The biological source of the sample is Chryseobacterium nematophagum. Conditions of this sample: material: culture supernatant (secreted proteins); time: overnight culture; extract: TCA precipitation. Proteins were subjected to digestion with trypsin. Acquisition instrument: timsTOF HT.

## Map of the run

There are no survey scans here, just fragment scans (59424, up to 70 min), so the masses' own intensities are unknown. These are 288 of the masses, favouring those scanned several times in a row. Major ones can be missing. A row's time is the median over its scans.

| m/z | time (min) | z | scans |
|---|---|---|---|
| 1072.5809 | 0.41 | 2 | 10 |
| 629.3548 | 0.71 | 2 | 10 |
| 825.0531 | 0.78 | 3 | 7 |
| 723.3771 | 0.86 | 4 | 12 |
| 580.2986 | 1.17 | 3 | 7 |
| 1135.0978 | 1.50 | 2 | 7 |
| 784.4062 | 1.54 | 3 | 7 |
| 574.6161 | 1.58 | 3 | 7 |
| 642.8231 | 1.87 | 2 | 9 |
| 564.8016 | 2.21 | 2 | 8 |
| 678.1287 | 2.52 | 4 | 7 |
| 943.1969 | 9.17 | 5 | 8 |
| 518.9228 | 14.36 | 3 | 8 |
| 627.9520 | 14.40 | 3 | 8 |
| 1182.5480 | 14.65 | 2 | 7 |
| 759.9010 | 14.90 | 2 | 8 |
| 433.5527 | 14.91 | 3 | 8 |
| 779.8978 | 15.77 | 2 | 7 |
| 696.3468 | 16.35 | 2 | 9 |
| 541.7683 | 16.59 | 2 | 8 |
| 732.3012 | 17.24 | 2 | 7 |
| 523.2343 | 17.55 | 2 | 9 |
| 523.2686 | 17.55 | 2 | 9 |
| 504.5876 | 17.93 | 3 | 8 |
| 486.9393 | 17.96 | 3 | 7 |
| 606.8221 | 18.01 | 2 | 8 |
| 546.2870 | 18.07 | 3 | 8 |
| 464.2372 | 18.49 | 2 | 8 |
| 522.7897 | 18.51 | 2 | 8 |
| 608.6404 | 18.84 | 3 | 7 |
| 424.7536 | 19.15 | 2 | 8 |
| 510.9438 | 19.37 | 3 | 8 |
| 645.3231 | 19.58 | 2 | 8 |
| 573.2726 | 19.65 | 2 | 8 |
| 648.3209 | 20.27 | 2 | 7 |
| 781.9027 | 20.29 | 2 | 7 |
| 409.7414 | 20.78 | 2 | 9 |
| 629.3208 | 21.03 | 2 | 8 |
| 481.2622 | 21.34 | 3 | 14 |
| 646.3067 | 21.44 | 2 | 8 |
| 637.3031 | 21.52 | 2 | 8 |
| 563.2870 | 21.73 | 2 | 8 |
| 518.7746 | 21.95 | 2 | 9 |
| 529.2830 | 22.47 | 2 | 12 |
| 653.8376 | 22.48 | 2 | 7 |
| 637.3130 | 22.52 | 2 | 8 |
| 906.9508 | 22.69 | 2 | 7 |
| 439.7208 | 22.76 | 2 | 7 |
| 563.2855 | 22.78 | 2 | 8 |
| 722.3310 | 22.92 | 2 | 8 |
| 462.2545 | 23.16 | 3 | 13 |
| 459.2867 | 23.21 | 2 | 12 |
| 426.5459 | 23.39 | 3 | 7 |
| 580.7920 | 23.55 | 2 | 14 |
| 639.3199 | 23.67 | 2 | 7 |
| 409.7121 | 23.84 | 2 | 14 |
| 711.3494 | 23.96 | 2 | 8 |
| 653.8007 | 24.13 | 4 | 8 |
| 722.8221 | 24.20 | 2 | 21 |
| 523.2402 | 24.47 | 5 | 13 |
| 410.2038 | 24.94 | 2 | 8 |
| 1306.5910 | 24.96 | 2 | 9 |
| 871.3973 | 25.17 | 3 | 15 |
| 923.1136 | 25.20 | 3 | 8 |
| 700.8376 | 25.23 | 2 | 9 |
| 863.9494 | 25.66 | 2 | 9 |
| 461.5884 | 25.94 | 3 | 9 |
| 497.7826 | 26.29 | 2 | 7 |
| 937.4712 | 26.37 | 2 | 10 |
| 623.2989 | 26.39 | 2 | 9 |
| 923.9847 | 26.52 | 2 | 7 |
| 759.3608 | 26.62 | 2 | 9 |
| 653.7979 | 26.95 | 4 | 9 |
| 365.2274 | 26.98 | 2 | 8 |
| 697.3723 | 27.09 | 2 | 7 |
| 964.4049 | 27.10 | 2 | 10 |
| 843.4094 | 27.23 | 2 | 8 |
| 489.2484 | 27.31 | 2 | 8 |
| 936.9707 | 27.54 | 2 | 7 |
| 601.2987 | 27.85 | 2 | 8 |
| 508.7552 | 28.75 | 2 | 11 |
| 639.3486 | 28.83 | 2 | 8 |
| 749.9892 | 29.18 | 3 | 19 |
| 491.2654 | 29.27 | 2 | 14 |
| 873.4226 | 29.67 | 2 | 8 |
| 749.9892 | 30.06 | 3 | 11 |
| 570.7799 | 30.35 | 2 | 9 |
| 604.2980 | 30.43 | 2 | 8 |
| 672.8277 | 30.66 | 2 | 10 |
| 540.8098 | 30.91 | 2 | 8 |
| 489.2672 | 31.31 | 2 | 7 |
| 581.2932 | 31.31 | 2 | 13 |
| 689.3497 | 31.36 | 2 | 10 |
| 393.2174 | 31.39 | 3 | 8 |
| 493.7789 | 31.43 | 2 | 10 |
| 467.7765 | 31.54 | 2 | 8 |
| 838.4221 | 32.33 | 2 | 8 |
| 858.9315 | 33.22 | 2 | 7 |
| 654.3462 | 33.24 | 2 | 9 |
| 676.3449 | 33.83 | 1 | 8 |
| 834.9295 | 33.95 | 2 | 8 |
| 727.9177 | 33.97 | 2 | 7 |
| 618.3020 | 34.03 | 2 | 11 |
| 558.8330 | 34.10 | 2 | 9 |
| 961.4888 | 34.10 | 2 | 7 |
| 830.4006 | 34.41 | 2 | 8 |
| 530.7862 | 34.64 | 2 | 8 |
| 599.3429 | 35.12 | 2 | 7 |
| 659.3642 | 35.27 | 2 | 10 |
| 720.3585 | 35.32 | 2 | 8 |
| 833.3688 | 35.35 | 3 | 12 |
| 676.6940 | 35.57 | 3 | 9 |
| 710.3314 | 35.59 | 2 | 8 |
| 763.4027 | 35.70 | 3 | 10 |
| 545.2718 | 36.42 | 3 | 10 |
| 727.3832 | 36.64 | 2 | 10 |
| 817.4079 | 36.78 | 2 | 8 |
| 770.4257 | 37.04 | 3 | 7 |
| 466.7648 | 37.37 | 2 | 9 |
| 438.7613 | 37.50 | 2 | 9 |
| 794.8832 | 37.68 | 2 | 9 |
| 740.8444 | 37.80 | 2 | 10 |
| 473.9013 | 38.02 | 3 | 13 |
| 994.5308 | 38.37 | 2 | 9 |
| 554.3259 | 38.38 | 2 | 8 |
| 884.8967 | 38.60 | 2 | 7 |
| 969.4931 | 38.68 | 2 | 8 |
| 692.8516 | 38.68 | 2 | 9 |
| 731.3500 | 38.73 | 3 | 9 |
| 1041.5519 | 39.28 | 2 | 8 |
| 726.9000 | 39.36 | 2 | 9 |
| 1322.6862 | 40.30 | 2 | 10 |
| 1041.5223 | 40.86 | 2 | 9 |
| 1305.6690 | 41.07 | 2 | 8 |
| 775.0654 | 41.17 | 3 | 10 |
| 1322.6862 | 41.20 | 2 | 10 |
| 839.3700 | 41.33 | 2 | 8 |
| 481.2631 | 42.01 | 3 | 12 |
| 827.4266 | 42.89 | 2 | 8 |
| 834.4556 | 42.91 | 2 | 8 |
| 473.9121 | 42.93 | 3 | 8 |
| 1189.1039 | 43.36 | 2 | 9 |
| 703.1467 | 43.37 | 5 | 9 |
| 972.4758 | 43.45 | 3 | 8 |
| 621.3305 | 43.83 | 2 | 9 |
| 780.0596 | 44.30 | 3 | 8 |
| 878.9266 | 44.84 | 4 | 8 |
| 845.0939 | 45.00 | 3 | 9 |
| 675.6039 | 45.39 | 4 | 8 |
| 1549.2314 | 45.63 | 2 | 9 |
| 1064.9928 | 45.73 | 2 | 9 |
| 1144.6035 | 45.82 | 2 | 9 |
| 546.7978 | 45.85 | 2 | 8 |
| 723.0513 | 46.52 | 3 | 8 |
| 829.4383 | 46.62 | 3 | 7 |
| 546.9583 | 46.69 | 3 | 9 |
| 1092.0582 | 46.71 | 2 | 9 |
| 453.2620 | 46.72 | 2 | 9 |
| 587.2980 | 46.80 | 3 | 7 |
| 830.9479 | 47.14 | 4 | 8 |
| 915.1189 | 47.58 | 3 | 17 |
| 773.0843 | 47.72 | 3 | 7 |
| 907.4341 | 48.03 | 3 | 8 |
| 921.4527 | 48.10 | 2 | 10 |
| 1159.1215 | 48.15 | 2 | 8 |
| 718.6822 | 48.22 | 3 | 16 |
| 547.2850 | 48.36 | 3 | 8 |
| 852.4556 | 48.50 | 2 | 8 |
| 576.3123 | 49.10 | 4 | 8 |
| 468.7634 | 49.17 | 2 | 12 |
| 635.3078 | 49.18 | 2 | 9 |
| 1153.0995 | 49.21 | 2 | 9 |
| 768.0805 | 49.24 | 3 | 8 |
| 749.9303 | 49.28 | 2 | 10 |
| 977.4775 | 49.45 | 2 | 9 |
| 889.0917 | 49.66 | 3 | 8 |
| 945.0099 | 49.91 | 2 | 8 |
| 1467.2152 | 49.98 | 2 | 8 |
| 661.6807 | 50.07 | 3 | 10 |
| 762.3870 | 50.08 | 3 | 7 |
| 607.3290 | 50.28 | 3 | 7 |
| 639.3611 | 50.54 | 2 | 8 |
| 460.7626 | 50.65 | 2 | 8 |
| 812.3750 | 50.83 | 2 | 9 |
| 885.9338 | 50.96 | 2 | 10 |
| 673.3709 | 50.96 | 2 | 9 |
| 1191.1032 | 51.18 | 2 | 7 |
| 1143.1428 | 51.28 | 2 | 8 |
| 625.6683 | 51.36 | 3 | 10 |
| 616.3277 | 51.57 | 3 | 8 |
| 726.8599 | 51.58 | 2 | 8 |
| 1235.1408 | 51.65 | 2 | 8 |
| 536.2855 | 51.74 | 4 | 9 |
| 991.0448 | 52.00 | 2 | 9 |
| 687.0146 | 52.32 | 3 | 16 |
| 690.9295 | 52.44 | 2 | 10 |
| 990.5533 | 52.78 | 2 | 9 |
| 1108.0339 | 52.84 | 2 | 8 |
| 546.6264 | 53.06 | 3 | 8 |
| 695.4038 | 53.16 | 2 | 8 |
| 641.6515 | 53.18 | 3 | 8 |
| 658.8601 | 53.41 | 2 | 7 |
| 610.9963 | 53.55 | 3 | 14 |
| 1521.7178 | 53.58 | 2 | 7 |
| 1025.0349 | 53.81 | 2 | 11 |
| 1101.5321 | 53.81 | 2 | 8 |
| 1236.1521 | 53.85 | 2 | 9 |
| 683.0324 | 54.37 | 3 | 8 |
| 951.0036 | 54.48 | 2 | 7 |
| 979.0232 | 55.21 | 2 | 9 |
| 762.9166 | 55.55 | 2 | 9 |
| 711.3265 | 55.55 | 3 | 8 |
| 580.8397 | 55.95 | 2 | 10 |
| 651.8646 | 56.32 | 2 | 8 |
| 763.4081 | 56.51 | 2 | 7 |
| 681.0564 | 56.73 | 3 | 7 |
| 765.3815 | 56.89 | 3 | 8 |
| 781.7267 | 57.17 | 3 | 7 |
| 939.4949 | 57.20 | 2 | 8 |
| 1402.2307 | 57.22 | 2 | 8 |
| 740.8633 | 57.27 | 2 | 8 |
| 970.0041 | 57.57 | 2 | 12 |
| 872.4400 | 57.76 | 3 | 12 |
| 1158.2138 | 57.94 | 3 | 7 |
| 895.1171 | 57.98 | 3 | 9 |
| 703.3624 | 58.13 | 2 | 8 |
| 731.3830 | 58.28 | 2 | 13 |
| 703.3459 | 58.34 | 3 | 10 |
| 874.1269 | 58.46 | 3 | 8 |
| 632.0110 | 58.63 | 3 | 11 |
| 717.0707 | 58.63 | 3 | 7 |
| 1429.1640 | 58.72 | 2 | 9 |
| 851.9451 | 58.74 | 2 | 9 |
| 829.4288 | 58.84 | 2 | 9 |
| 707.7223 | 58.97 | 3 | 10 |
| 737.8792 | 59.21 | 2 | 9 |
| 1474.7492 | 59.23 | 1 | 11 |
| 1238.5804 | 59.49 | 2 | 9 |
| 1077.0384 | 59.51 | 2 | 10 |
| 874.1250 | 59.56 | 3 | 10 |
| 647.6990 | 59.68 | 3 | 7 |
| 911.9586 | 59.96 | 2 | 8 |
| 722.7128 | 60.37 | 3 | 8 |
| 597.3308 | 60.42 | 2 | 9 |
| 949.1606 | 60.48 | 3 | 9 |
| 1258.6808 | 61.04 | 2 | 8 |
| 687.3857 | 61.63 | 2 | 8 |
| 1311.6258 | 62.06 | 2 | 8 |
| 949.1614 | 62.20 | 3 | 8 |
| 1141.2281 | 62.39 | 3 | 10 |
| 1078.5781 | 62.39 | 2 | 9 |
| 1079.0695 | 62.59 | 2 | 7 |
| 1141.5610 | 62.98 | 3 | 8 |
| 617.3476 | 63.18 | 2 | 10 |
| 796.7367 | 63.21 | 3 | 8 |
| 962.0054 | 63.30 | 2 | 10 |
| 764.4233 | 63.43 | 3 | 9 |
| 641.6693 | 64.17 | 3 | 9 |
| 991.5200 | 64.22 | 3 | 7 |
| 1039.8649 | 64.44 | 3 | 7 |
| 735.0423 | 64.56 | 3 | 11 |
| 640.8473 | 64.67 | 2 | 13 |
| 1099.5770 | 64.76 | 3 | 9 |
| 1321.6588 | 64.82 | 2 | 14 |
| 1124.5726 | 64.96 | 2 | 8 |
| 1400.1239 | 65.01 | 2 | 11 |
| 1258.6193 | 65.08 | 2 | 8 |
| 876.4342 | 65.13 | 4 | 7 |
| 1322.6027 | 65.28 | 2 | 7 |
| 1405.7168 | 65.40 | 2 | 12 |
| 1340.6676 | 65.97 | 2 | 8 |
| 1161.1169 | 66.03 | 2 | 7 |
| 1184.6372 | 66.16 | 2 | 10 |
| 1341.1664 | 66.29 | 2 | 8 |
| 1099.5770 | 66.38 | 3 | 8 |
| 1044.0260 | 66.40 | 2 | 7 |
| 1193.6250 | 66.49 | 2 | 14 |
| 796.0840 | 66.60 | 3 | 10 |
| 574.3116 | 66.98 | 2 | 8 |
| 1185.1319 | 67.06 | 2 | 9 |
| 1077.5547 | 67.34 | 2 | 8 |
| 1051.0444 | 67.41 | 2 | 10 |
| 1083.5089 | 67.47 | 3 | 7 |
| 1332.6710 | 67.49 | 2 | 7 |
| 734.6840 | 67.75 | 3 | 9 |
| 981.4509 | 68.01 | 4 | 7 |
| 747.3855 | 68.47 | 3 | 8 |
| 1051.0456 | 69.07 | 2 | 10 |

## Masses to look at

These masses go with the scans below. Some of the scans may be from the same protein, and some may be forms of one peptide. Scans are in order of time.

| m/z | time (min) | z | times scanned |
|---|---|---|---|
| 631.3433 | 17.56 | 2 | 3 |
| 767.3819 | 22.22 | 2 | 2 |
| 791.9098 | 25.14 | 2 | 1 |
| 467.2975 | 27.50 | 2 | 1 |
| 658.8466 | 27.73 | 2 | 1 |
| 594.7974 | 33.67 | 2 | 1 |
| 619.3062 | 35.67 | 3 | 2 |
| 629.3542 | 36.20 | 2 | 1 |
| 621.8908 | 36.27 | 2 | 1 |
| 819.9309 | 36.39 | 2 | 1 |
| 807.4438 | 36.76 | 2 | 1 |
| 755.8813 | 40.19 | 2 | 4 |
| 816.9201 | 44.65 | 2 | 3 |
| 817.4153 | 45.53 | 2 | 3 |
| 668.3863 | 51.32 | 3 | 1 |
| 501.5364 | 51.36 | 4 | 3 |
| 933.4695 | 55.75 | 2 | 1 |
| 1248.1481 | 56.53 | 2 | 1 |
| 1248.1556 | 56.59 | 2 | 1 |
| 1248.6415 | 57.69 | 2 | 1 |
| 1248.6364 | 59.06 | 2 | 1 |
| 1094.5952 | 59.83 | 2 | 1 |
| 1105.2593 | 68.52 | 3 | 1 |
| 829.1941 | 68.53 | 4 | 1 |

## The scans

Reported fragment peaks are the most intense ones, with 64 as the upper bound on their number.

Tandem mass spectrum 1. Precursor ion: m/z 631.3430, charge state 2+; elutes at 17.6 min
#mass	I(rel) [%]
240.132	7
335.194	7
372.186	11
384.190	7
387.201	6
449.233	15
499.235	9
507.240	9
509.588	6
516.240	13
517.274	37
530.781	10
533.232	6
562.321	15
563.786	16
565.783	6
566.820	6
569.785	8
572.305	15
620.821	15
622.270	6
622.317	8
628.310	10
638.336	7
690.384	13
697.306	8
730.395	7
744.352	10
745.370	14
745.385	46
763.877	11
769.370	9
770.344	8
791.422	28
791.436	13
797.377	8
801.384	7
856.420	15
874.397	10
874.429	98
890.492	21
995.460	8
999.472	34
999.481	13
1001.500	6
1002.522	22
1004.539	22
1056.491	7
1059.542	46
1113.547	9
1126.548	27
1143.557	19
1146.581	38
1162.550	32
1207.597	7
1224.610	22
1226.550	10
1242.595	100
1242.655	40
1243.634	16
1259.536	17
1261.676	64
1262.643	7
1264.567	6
Marked peaks: 335.194 [y3]; 449.233 [y4]; 562.321 [y5]; 690.384 [y6]; 791.422 [y7]; 890.492 [y8]; 1004.539 [y9]; 566.820 [y10++]; 372.186 [b3]; 572.305 [b5]; 240.132 [b2-H2O]; 1261.676 [precursor]
Plausible peptides: {"EKNVTQINTSK": "90%"}
Source protein: T9SS C-terminal target domain-containing protein (D1632_10965, A0A3M7LF37)
Looks chimeric with: NSGKEIDEVNR [z=2] - 387.201 [b4]; 516.240 [b5]; 517.274 [y4]; 744.352 [b7]; 745.385 [y6]; 874.429 [y7]; 1002.522 [y8]; 1059.542 [y9]; 1146.581 [y10]

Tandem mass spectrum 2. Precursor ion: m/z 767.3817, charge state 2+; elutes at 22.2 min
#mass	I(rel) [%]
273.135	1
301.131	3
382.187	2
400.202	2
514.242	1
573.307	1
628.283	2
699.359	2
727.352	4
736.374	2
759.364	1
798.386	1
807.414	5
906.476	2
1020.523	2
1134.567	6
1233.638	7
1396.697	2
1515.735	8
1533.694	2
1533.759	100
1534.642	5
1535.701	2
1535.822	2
Marked peaks: 573.307 [y5]; 736.374 [y6]; 807.414 [y7]; 906.476 [y8]; 1020.523 [y9]; 1134.567 [y10]; 1233.638 [y11]; 1396.697 [y12]; 301.131 [b2]; 400.202 [b3]; 514.242 [b4]; 628.283 [b5]; 727.352 [b6]; 798.386 [b7]; 382.187 [b3-H2O]; 273.135 [a2]; 699.359 [a6]; 1533.759 [precursor]
Plausible peptides: {"HYVNNVAYQNGVR": "99%"}
Source protein: T9SS C-terminal target domain-containing protein (D1632_10965, A0A3M7LF37)

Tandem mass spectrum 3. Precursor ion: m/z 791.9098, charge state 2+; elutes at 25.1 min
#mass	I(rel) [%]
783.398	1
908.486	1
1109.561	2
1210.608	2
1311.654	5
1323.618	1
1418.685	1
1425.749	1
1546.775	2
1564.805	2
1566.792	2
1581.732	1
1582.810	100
Marked peaks: 908.486 [y7]; 1109.561 [y9]; 1210.608 [y10]; 1311.654 [y11]; 1323.618 [b12]; 1418.685 [b13-H2O]; 783.398 [precursor-NH3++]; 1582.810 [precursor]
Plausible peptides: {"GTLTTSNYREEALK": "90%"}
Source protein: Orotate phosphoribosyltransferase (pyrE, A0A3M7L7F2)

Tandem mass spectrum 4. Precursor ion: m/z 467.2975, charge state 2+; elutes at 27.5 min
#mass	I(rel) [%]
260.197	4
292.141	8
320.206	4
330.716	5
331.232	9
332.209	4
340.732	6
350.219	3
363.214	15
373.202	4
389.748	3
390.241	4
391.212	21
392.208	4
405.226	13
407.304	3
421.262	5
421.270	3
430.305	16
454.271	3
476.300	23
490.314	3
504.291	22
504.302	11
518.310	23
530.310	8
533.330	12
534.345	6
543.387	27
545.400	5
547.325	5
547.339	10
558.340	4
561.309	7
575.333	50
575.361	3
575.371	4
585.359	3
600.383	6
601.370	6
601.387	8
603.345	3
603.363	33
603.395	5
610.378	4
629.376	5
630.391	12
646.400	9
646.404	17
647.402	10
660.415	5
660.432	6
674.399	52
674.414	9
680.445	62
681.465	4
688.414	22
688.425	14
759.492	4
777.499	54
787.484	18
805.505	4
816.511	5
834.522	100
Marked peaks: 260.197 [y2]; 331.232 [y3]; 430.305 [y4]; 543.387 [y5]; 680.445 [y6]; 777.499 [y7]; 834.522 [y8]; 391.212 [b4]; 504.291 [b5]; 603.363 [b6]; 674.399 [b7]; 787.484 [b8]; 332.209 [y6-NH3++]; 373.202 [b4-H2O]; 363.214 [a4]; 476.300 [a5]; 575.371 [a6]; 646.404 [a7]; 759.492 [a8]; 292.141 [int GPH]; 350.219 [int HIV]; 405.226 [int GPHI]; 518.310 [int PHIVA]; 647.402 [a7 isotope]
Plausible peptides: {"VGPHIVALK": "99%"}
Source protein: Orotate phosphoribosyltransferase (pyrE, A0A3M7L7F2)

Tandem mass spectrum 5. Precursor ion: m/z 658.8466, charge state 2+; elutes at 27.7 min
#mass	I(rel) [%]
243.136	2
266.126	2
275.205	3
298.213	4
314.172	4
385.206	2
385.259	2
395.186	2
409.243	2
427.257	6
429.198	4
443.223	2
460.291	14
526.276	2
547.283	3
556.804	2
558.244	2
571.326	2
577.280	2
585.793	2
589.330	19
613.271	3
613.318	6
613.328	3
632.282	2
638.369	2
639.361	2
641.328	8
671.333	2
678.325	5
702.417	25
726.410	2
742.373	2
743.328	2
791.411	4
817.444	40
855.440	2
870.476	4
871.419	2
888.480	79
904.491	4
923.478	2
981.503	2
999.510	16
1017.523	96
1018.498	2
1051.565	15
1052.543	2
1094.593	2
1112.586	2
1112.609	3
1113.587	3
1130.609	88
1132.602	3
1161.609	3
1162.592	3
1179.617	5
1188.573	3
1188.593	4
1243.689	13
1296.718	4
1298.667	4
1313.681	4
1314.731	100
Marked peaks: 547.283 [y4]; 678.325 [y5]; 791.411 [y6]; 904.491 [y7]; 1051.565 [y8]; 1179.617 [y9]; 266.126 [b2]; 526.276 [b4]; 639.361 [b5]; 585.793 [b9++]; 1161.609 [y9-H2O]; 1162.592 [y9-NH3]; 395.186 [b3-H2O]; 577.280 [b9-NH3++]
Plausible peptides: {"HQFLLMEDRK": "90%"}
Source protein: Orotate phosphoribosyltransferase (pyrE, A0A3M7L7F2)
Looks chimeric with: ALIEADIEGQKK [z=2] - 275.205 [y2]; 298.213 [b3]; 427.257 [b4]; 460.291 [y4]; 589.330 [y5]; 613.318 [b6]; 702.417 [y6]; 817.444 [y7]; 888.480 [y8]; 1017.523 [y9]; 1130.609 [y10]; 1243.689 [y11]

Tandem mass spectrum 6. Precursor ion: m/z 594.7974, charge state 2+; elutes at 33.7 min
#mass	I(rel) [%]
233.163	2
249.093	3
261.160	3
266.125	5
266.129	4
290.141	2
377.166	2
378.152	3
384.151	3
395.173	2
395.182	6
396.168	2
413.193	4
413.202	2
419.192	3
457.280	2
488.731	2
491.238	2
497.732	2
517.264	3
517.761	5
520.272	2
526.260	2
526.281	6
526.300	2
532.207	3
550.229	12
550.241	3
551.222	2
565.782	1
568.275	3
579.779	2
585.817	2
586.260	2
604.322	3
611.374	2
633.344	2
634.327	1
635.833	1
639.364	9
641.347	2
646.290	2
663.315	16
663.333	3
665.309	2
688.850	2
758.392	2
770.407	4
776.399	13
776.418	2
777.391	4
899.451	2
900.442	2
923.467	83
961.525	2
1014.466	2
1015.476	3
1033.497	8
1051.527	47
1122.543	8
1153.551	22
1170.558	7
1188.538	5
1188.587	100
Against scan 5, this peptide measures about 128.10 Da lighter. The peaks in common include that scan's b2, b4 and b5. Moved by the same mass: scan 5's y4 to 419.192 (y3 here), y5 to 550.229 (y4 here), y6 to 663.315 (y5 here), y7 to 776.399 (y6 here), y8 to 923.467 (y7 here).
Marked peaks: 290.141 [y2]; 419.192 [y3]; 550.229 [y4]; 663.315 [y5]; 776.399 [y6]; 923.467 [y7]; 1051.527 [y8]; 526.260 [y8++]; 266.125 [b2]; 413.193 [b3]; 526.281 [b4]; 639.364 [b5]; 770.407 [b6]; 899.451 [b7]; 1014.466 [b8]; 646.290 [y5-NH3]; 758.392 [y6-H2O]; 517.264 [y8-H2O++]; 517.761 [y8-NH3++]; 395.182 [b3-H2O]; 396.168 [b3-NH3]; 1188.587 [precursor]; 261.160 [int FL]
Plausible peptides: {"HQFLLMEDR": "99%"}
Source protein: Orotate phosphoribosyltransferase (pyrE, A0A3M7L7F2)

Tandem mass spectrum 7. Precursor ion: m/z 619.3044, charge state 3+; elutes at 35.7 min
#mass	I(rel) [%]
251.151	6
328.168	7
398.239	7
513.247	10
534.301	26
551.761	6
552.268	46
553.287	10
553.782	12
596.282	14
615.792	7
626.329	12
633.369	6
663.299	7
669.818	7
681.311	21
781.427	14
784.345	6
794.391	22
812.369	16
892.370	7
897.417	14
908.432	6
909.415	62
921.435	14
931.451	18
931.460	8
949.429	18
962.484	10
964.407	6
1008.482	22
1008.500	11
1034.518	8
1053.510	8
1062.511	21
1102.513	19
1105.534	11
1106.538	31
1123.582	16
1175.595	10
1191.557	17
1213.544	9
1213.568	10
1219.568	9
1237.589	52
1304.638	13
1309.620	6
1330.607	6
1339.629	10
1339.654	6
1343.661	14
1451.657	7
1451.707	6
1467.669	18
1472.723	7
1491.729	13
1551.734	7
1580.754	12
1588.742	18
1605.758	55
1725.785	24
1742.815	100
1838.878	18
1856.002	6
Marked peaks: 552.268 [y4]; 681.311 [y5]; 794.391 [y6]; 931.451 [y7]; 1102.513 [y9]; 551.761 [y9++]; 615.792 [y10++]; 1343.661 [y11]; 1605.758 [y13]; 1742.815 [y14]; 251.151 [b2]; 513.247 [b4]; 626.329 [b5]; 1062.511 [b9]; 1175.595 [b10]; 1304.638 [b11]; 1451.707 [b12]; 1580.754 [b13]; 663.299 [y5-H2O]; 1213.544 [y10-NH3]; 1472.723 [y12-H2O]; 1588.742 [y13-NH3]; 1725.785 [y14-NH3]; 908.432 [b8-NH3]; 1034.518 [a9]
Plausible peptides: {"IHDFLQGNHIEFEEK": "99%"}
Source protein: Orotate phosphoribosyltransferase (pyrE, A0A3M7L7F2)

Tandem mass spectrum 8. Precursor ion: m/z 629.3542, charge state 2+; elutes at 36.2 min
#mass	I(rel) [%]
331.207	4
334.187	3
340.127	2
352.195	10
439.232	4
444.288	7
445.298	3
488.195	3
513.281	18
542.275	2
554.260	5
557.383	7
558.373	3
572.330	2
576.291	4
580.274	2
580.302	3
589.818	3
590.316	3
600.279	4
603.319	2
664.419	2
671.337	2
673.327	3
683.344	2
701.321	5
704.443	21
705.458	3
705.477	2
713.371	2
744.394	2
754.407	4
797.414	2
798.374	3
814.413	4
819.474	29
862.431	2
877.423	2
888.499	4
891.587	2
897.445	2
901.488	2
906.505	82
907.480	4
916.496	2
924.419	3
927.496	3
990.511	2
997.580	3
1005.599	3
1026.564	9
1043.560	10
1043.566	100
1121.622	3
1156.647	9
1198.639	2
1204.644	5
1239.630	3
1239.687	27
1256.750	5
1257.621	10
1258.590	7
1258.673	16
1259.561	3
Marked peaks: 331.207 [y3]; 444.288 [y4]; 557.383 [y5]; 704.443 [y6]; 819.474 [y7]; 906.505 [y8]; 1043.560 [y9]; 1156.647 [y10]; 352.195 [b3]; 439.232 [b4]; 554.260 [b5]; 701.321 [b6]; 814.413 [b7]; 927.496 [b8]; 1026.564 [b9]; 888.499 [y8-H2O]; 513.281 [y9-H2O++]; 334.187 [b3-H2O]; 673.327 [a6]; 340.127 [int HSD]
Plausible peptides: {"TLHSDFIIVGR": "99%"}
Source protein: Orotate phosphoribosyltransferase (pyrE, A0A3M7L7F2)

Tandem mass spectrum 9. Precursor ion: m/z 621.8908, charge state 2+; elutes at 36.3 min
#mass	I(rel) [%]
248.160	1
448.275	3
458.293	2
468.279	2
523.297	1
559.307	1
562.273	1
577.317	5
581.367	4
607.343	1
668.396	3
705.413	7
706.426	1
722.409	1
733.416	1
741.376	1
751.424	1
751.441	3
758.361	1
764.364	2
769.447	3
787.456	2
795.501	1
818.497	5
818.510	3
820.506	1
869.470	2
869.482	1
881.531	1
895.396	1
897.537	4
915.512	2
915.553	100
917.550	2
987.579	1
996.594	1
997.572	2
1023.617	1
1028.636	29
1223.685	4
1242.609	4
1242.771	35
Marked peaks: 248.160 [y2]; 448.275 [y4]; 577.317 [y5]; 705.413 [y6]; 818.497 [y7]; 915.553 [y8]; 1028.636 [y9]; 795.501 [b7]; 559.307 [y5-H2O]; 897.537 [y8-H2O]; 1242.771 [precursor]; 468.279 [int PLKE]; 581.367 [int PLKEL]; 668.396 [int PLKELS]
Plausible peptides: {"TIIPLKELSTK": "99%"}
Source protein: Orotate phosphoribosyltransferase (pyrE, A0A3M7L7F2)

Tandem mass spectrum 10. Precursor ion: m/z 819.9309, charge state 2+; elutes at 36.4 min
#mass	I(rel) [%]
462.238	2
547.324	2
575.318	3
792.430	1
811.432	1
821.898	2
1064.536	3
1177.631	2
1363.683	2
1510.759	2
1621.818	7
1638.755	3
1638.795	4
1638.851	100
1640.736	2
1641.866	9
Marked peaks: 792.430 [y6]; 1064.536 [y9]; 1177.631 [y10]; 1363.683 [y12]; 1510.759 [y13]; 462.238 [b4]; 575.318 [b5]; 547.324 [a5]; 1638.851 [precursor]
Plausible peptides: {"KFADIGNTQELQFK": "90%"}
Source protein: Orotate phosphoribosyltransferase (pyrE, A0A3M7L7F2)

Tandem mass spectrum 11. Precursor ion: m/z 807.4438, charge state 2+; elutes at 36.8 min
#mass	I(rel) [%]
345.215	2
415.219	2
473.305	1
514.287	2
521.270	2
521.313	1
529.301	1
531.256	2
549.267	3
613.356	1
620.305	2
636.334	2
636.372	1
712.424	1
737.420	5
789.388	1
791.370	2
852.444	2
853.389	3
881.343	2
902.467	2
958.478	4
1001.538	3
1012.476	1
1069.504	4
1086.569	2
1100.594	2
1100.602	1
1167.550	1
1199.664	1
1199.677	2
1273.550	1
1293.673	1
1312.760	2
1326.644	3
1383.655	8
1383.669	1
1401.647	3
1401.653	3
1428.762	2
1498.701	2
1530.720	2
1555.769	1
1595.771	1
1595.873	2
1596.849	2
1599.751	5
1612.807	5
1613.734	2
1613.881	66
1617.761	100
Marked peaks: 789.388 [y7]; 902.467 [y8]; 1001.538 [y9]; 1100.602 [y10]; 1199.677 [y11]; 1312.760 [y12]; 415.219 [b4]; 514.287 [b5]; 613.356 [b6]; 712.424 [b7]; 1613.881 [precursor]
Plausible peptides: {"VSDIVVVLDREQGGK": "90%"}
Source protein: Orotate phosphoribosyltransferase (pyrE, A0A3M7L7F2)

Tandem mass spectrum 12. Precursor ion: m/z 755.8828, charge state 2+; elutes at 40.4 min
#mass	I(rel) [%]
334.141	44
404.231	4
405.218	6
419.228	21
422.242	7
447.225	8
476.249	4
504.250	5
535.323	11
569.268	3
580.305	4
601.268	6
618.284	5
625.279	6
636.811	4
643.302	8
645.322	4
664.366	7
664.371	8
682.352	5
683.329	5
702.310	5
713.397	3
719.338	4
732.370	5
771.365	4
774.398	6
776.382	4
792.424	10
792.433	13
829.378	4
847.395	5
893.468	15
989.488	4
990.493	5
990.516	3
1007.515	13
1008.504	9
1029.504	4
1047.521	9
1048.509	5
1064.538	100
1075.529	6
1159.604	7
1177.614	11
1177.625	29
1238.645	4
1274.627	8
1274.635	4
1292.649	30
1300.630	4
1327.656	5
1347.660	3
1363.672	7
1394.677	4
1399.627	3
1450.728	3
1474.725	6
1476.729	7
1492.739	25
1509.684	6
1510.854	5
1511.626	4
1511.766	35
Compared with scan 10, the neutral mass is about 128.10 Da lighter. Recurring here: that scan's y6, y9, y10 and y12. Moved by the same mass: that scan's b4 to 334.141 (b3 here), b5 to 447.225 (b4 here).
Marked peaks: 422.242 [y3]; 535.323 [y4]; 664.366 [y5]; 792.424 [y6]; 893.468 [y7]; 1007.515 [y8]; 1064.538 [y9]; 1177.625 [y10]; 1292.649 [y11]; 1363.672 [y12]; 682.352 [y12++]; 334.141 [b3]; 447.225 [b4]; 504.250 [b5]; 618.284 [b6]; 719.338 [b7]; 847.395 [b8]; 404.231 [y3-H2O]; 405.218 [y3-NH3]; 990.493 [y8-NH3]; 1047.521 [y9-NH3]; 1159.604 [y10-H2O]; 580.305 [y10-H2O++]; 1274.635 [y11-H2O]; 601.268 [b6-NH3]; 702.310 [b7-NH3]; 829.378 [b8-H2O]; 419.228 [a4]; 476.249 [a5]
Plausible peptides: {"FADIGNTQELQFK": "99%"}
Source protein: Orotate phosphoribosyltransferase (pyrE, A0A3M7L7F2)

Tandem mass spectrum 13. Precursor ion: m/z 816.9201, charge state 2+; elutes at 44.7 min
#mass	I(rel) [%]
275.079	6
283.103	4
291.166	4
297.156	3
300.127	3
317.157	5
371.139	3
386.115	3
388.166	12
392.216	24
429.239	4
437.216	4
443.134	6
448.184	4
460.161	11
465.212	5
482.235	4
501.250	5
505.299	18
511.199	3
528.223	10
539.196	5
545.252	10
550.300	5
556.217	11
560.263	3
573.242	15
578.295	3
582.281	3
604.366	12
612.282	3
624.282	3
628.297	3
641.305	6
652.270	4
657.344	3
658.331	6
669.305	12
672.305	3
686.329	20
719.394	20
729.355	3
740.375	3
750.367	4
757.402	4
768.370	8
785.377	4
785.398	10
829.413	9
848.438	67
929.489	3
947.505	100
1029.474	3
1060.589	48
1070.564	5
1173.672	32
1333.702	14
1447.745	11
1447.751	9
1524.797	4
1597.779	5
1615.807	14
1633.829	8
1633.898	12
Marked peaks: 291.166 [y3]; 392.216 [y4]; 505.299 [y5]; 604.366 [y6]; 719.394 [y7]; 848.438 [y8]; 947.505 [y9]; 1060.589 [y10]; 1173.672 [y11]; 1333.702 [y12]; 1447.745 [y13]; 300.127 [b3]; 460.161 [b4]; 573.242 [b5]; 686.329 [b6]; 785.398 [b7]; 1029.474 [b9]; 929.489 [y9-H2O]; 283.103 [b3-NH3]; 443.134 [b4-NH3]; 556.217 [b5-NH3]; 669.305 [b6-NH3]; 768.370 [b7-NH3]; 545.252 [a5]; 658.331 [a6]; 757.402 [a7]; 275.079 [int NC(cam)]; 388.166 [int NC(cam)L]; 501.250 [int NC(cam)LL]
Plausible peptides: {"GQNC(cam)LLVEDVITSGK": "99%"}
Source protein: Orotate phosphoribosyltransferase (pyrE, A0A3M7L7F2)

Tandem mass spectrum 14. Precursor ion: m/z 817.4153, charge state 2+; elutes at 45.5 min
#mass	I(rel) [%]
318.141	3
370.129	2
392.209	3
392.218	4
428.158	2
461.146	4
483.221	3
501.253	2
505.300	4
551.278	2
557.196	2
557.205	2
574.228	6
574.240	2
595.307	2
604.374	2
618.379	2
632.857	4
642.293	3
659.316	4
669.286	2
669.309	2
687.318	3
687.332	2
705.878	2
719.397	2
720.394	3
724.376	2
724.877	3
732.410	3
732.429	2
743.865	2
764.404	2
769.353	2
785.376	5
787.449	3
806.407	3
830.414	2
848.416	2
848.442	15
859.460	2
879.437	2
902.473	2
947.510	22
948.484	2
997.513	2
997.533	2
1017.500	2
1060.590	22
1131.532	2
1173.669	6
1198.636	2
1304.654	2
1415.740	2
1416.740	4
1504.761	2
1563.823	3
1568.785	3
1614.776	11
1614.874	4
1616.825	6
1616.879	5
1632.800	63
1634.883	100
Compared with scan 13, the neutral mass is about 0.99 Da heavier. Shared peaks include that scan's y4, y5, y6, y7, y8, y9, y10 and y11. Moved by the same mass: that scan's b4 to 461.146, b5 to 574.228, b6 to 687.318.
Marked peaks: 392.218 [y4]; 505.300 [y5]; 604.374 [y6]; 719.397 [y7]; 848.442 [y8]; 947.510 [y9]; 1060.590 [y10]; 1173.669 [y11]; 724.376 [y13++]; 461.146 [b4]; 574.228 [b5]; 687.318 [b6]; 830.414 [y8-H2O]; 557.205 [b5-NH3]; 669.309 [b6-H2O]; 769.353 [b7-NH3]; 659.316 [a6]; 501.253 [int NC(cam)LL]; 724.877 [y13++ isotope]
Plausible peptides: {"GQ(deam)NC(cam)LLVEDVITSGK": "70%", "GQN(deam)C(cam)LLVEDVITSGK": "25%"}
Too few site-determining ions to place the modification firmly.
Source protein: Orotate phosphoribosyltransferase (pyrE, A0A3M7L7F2)

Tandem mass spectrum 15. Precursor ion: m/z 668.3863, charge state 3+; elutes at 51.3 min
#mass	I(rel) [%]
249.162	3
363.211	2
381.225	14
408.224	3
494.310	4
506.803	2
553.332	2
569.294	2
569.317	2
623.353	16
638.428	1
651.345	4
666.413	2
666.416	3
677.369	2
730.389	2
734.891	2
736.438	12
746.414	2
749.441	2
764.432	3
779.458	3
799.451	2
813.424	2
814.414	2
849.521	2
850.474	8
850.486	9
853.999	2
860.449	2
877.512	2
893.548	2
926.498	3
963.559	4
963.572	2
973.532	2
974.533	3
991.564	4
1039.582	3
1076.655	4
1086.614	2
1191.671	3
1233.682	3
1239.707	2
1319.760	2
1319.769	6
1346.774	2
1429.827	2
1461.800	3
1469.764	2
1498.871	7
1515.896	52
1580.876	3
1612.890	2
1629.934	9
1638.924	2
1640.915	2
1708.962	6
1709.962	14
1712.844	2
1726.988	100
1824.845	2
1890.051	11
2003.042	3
Marked peaks: 381.225 [y3]; 494.310 [y4]; 623.353 [y5]; 736.438 [y6]; 850.474 [y7]; 963.559 [y8]; 1076.655 [y9]; 1191.671 [y10]; 1319.769 [y11]; 1515.896 [y13]; 1629.934 [y14]; 1726.988 [y15]; 1890.051 [y16]; 1498.871 [y13-NH3]; 749.441 [y13-H2O++]; 1708.962 [y15-H2O]; 1709.962 [y15-NH3]; 746.414 [b13-H2O++]; 249.162 [a2]; 408.224 [int PNPV]; 553.332 [int PVKDL]; 651.345 [int PNPVKD]; 666.416 [int PVKDLL]
Plausible peptides: {"IYPNPVKDLLNIELPHK": "99%"}
Source protein: T9SS C-terminal target domain-containing protein (D1632_10965, A0A3M7LF37)

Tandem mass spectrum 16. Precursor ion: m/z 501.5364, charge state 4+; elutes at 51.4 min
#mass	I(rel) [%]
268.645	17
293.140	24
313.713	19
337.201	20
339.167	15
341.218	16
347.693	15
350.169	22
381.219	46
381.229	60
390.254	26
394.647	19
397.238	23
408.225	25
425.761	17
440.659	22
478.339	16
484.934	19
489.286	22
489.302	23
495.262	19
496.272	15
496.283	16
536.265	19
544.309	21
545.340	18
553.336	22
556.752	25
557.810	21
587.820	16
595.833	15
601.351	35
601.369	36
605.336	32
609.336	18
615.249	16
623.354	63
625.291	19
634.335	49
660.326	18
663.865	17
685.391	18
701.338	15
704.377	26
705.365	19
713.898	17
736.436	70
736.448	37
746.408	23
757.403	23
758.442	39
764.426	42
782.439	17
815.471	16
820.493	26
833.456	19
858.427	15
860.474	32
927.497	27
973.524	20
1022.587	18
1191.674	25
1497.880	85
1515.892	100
The same neutral mass as scan 15, in a different charge state and at about the same time. Shared peaks include scan 15's y3, y5, y6, y10 and y13.
Marked peaks: 381.229 [y3]; 623.354 [y5]; 736.436 [y6]; 1191.674 [y10]; 1515.892 [y13]; 758.442 [y13++]; 815.471 [y14++]; 927.497 [b8]; 605.336 [y5-H2O]; 833.456 [y7-NH3]; 587.820 [y10-NH3++]; 1497.880 [y13-H2O]; 746.408 [b13-H2O++]; 341.218 [int LLN]; 408.225 [int PNPV]; 553.336 [int PVKDL]
Plausible peptides: {"IYPNPVKDLLNIELPHK": "99%"}
Source protein: T9SS C-terminal target domain-containing protein (D1632_10965, A0A3M7LF37)

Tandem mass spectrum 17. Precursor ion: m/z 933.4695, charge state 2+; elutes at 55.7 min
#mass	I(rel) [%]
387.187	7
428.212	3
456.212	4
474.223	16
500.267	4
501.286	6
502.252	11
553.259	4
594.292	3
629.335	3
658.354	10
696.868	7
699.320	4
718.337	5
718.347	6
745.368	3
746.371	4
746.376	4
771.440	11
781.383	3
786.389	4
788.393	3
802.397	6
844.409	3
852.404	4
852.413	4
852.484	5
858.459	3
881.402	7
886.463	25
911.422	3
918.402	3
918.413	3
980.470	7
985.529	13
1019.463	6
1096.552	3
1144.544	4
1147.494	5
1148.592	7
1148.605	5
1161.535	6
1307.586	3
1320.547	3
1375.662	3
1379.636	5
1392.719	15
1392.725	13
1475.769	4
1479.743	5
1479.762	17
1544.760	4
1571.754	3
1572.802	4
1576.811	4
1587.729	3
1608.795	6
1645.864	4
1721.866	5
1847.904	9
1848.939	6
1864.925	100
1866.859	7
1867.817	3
Marked peaks: 502.252 [y5]; 658.354 [y6]; 771.440 [y7]; 886.463 [y8]; 985.529 [y9]; 1148.592 [y10]; 1392.719 [y12]; 696.868 [y12++]; 1479.743 [y13]; 1608.795 [y14]; 1721.866 [y15]; 387.187 [b4]; 474.223 [b5]; 718.337 [b7]; 881.402 [b8]; 980.470 [b9]; 1645.864 [b15]; 456.212 [b5-H2O]; 553.259 [b6-H2O]
Plausible peptides: {"SGIESPFYVDLRPLASD": "99%"}
Source protein: Orotate phosphoribosyltransferase (pyrE, A0A3M7L7F2)

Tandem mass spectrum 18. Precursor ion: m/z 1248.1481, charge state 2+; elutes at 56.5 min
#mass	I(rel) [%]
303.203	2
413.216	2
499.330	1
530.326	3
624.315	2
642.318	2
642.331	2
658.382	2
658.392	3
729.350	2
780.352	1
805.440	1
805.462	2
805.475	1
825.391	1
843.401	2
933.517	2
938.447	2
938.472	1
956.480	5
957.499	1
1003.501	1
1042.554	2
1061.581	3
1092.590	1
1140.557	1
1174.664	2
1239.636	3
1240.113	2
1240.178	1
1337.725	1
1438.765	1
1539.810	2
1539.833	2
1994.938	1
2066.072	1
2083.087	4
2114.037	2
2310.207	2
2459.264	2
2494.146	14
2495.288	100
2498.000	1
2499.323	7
Marked peaks: 303.203 [y3]; 530.326 [y5]; 658.392 [y6]; 805.462 [y7]; 933.517 [y8]; 1061.581 [y9]; 1174.664 [y10]; 1337.725 [y11]; 1438.765 [y12]; 1539.810 [y13]; 2083.087 [y18]; 2310.207 [y20]; 413.216 [b4]; 642.318 [b6]; 729.350 [b7]; 843.401 [b8]; 956.480 [b9]; 2066.072 [y18-NH3]; 624.315 [b6-H2O]; 825.391 [b8-H2O]; 938.472 [b9-H2O]; 1140.557 [b11-H2O]; 1239.636 [precursor-NH3++]; 2495.288 [precursor]
Plausible peptides: {"ANQVTQSNITTYLQQFQNLGVK": "99%"}
Source protein: T9SS C-terminal target domain-containing protein (D1632_10965, A0A3M7LF37)

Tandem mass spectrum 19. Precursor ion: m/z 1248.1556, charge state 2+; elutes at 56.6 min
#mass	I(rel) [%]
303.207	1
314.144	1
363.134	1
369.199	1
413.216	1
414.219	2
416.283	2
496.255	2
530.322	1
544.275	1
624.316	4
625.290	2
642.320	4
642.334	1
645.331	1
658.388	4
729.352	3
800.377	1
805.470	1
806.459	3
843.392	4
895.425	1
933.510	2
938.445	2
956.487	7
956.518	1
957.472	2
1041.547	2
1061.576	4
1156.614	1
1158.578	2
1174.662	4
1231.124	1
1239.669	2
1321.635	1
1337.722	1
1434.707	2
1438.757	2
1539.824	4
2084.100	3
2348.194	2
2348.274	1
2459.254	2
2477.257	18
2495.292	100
Same precursor as scan 18 and at about the same time. The peaks in common include scan 18's y6, y7, y8, y9, y10, y11, y12 and y13.
Marked peaks: 303.207 [y3]; 416.283 [y4]; 530.322 [y5]; 658.388 [y6]; 805.470 [y7]; 933.510 [y8]; 1061.576 [y9]; 1174.662 [y10]; 1337.722 [y11]; 1438.757 [y12]; 1539.824 [y13]; 314.144 [b3]; 413.216 [b4]; 642.320 [b6]; 729.352 [b7]; 843.392 [b8]; 956.487 [b9]; 1158.578 [b11]; 1321.635 [b12]; 1434.707 [b13]; 496.255 [b5-H2O]; 624.316 [b6-H2O]; 625.290 [b6-NH3]; 2495.292 [precursor]
Plausible peptides: {"ANQVTQSNITTYLQQFQNLGVK": "99%"}
Source protein: T9SS C-terminal target domain-containing protein (D1632_10965, A0A3M7LF37)

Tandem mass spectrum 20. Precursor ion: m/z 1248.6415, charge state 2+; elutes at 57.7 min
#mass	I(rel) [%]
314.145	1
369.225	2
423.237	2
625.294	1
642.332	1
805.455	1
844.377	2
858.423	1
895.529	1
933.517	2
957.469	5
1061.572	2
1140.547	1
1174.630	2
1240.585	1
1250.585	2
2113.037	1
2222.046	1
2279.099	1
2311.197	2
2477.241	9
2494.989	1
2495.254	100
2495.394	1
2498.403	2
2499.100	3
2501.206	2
Marked peaks: 805.455 [y7]; 933.517 [y8]; 1061.572 [y9]; 2311.197 [y20]; 314.145 [b3]; 844.377 [b8]; 957.469 [b9]; 625.294 [b6-H2O]
Plausible peptides: {"ANQVTQ(deam)SNITTYLQQFQNLGVK": "45%", "ANQVTQSN(deam)ITTYLQQFQNLGVK": "40%"}
Too few site-determining ions to place the modification firmly.
Source protein: T9SS C-terminal target domain-containing protein (D1632_10965, A0A3M7LF37)

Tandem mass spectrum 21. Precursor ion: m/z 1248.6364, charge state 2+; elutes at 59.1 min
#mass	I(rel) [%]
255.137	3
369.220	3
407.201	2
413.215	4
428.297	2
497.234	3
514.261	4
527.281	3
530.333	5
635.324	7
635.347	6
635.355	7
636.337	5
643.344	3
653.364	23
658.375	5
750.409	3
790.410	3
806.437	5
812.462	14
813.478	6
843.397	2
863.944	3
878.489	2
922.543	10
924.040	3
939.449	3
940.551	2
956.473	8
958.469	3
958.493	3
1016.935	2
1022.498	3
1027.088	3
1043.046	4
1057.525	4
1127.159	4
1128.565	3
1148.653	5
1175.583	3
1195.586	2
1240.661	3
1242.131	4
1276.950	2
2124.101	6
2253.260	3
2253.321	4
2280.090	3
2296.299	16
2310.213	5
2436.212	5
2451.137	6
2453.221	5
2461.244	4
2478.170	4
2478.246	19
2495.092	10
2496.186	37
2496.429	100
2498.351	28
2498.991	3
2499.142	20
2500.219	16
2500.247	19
Marked peaks: nothing assigned
Plausible peptides: unidentified

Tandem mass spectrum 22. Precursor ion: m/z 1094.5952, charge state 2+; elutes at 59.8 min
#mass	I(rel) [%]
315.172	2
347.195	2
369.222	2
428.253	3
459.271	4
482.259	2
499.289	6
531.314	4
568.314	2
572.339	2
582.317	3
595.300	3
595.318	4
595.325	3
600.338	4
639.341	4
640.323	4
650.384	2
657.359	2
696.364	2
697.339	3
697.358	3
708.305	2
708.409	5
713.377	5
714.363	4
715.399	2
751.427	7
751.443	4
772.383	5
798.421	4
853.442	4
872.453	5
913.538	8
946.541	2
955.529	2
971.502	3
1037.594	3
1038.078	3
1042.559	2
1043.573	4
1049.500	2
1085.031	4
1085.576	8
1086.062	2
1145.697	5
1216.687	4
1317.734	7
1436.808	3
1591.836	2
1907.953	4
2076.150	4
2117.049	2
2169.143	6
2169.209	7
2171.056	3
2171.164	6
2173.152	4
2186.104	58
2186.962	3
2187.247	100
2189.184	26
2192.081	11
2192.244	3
Marked peaks: 347.195 [y3]; 531.314 [y5]; 1216.687 [y11]; 1317.734 [y12]; 315.172 [b3]; 428.253 [b4]; 499.289 [b5]; 657.359 [b7]; 772.383 [b8]; 600.338 [y11-NH3++]; 872.453 [y17-NH3++]; 1042.559 [y20-NH3++]; 482.259 [b5-NH3]; 568.314 [b6-H2O]; 639.341 [b7-H2O]; 853.442 [b9-H2O]; 1085.576 [precursor-H2O++]
Plausible peptides: {"SNLIASADVTTTQELLALAEK": "90%"}
Source protein: Orotate phosphoribosyltransferase (pyrE, A0A3M7L7F2)

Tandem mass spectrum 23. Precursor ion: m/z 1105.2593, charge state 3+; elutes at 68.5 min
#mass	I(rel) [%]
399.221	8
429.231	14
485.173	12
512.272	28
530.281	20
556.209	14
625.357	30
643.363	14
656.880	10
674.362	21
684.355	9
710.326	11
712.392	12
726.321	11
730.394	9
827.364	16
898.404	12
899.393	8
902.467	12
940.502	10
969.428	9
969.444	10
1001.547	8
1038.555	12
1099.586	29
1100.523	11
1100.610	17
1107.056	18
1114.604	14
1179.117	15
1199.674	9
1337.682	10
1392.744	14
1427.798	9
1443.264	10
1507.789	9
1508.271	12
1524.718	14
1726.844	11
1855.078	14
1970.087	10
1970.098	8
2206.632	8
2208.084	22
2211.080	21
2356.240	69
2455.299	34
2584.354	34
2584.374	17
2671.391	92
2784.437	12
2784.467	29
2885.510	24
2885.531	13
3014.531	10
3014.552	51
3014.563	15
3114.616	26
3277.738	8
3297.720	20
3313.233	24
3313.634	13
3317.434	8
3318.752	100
Against scan 11, this peptide measures about 1699.88 Da heavier. Recurring here: that scan's y8, y9, y10 and y11.
Marked peaks: 674.362 [y6]; 902.467 [y8]; 1001.547 [y9]; 1100.610 [y10]; 1199.674 [y11]; 656.880 [y12++]; 1427.798 [y13]; 1855.078 [y17]; 1970.087 [y18]; 2356.240 [y21]; 2455.299 [y22]; 2584.354 [y23]; 2671.391 [y24]; 2784.467 [y25]; 1392.744 [y25++]; 2885.510 [y26]; 1443.264 [y26++]; 3014.552 [y27]; 1507.789 [y27++]; 429.231 [b4]; 530.281 [b5]; 643.363 [b6]; 730.394 [b7]; 512.272 [b5-H2O]; 625.357 [b6-H2O]; 712.392 [b7-H2O]; 940.502 [b9-H2O]; 1099.586 [precursor-NH3+++]
Plausible peptides: {"SLVETISEVEQEDIKVSDIVVVLDREQGGK": "99%"}
Source protein: Orotate phosphoribosyltransferase (pyrE, A0A3M7L7F2)

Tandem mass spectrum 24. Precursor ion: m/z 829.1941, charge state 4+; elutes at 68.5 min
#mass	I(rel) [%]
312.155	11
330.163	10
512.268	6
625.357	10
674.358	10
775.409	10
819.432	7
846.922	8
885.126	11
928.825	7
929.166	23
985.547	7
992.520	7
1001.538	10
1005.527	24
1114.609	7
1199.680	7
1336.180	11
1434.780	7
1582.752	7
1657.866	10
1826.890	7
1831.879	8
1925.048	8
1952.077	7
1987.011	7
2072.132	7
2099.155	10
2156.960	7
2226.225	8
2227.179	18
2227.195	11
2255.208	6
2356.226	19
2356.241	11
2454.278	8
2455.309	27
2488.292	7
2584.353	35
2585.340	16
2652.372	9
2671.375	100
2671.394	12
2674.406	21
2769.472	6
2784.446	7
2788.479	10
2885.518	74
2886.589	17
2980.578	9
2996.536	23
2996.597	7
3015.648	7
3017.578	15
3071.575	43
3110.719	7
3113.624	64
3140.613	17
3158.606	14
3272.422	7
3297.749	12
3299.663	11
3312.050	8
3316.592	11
The same neutral mass as scan 23, in a different charge state and at about the same time. Shared peaks include that scan's y9, y11, y21, y22, y23, y24, y25 and y26.
Marked peaks: 674.358 [y6]; 1001.538 [y9]; 1199.680 [y11]; 985.547 [y18++]; 2099.155 [y19]; 2227.195 [y20]; 2356.241 [y21]; 2455.309 [y22]; 2584.353 [y23]; 2671.375 [y24]; 1336.180 [y24++]; 2784.446 [y25]; 928.825 [y25+++]; 2885.518 [y26]; 1005.527 [y27+++]; 3113.624 [y28]; 1952.077 [y18-H2O]; 2996.536 [y27-H2O]; 512.268 [b5-H2O]; 625.357 [b6-H2O]; 312.155 [int VET-H2O]; 330.163 [int VET]; 2585.340 [y23 isotope]
Plausible peptides: {"SLVETISEVEQEDIKVSDIVVVLDREQGGK": "90%"}
Source protein: Orotate phosphoribosyltransferase (pyrE, A0A3M7L7F2)

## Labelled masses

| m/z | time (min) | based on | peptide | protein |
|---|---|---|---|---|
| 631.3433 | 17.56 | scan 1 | EKNVTQINTSK | T9SS C-terminal target domain-containing protein (A0A3M7LF37) |
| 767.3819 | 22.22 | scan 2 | HYVNNVAYQNGVR | T9SS C-terminal target domain-containing protein (A0A3M7LF37) |
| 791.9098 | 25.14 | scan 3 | GTLTTSNYREEALK | pyrE |
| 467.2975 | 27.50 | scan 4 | VGPHIVALK | pyrE |
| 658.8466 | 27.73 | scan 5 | HQFLLMEDRK | pyrE |
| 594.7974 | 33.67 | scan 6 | HQFLLMEDR | pyrE |
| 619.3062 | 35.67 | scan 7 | IHDFLQGNHIEFEEK | pyrE |
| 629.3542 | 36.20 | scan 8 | TLHSDFIIVGR | pyrE |
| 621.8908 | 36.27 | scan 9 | TIIPLKELSTK | pyrE |
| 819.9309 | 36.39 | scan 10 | KFADIGNTQELQFK | pyrE |
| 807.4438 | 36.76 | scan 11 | VSDIVVVLDREQGGK | pyrE |
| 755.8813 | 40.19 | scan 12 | FADIGNTQELQFK | pyrE |
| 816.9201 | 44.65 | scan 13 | GQNC(cam)LLVEDVITSGK | pyrE |
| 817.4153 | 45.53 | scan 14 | GQ(deam)NC(cam)LLVEDVITSGK (site uncertain) | pyrE |
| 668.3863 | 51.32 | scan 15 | IYPNPVKDLLNIELPHK | T9SS C-terminal target domain-containing protein (A0A3M7LF37) |
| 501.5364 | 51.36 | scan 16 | IYPNPVKDLLNIELPHK | T9SS C-terminal target domain-containing protein (A0A3M7LF37) |
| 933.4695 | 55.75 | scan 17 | SGIESPFYVDLRPLASD | pyrE |
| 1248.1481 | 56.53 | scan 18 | ANQVTQSNITTYLQQFQNLGVK | T9SS C-terminal target domain-containing protein (A0A3M7LF37) |
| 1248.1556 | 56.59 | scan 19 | ANQVTQSNITTYLQQFQNLGVK | T9SS C-terminal target domain-containing protein (A0A3M7LF37) |
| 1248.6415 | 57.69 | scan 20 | ANQVTQ(deam)SNITTYLQQFQNLGVK (site uncertain) | T9SS C-terminal target domain-containing protein (A0A3M7LF37) |
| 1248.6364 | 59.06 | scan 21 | unlabelled | - |
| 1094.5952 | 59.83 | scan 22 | SNLIASADVTTTQELLALAEK | pyrE |
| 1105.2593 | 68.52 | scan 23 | SLVETISEVEQEDIKVSDIVVVLDREQGGK | pyrE |
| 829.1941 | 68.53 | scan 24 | SLVETISEVEQEDIKVSDIVVVLDREQGGK | pyrE |

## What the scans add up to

- Scans 1, 2, 15, 16, 18, 19 and 20: 4 peptides of T9SS C-terminal target domain-containing protein (D1632_10965, A0A3M7LF37). These scans cover residues 31-52, 166-178, 323-339 and 358-368 of its 393 residues.
- Scans 3, 4, 5, 6, 7, 8, 9, 10, 11, 12, 13, 14, 17, 22, 23 and 24: 14 peptides of Orotate phosphoribosyltransferase (pyrE, A0A3M7L7F2). These scans cover residues 26-42, 110-154, 191-205, 234-263, 277-310, 352-365 and 415-425 of its 459 residues.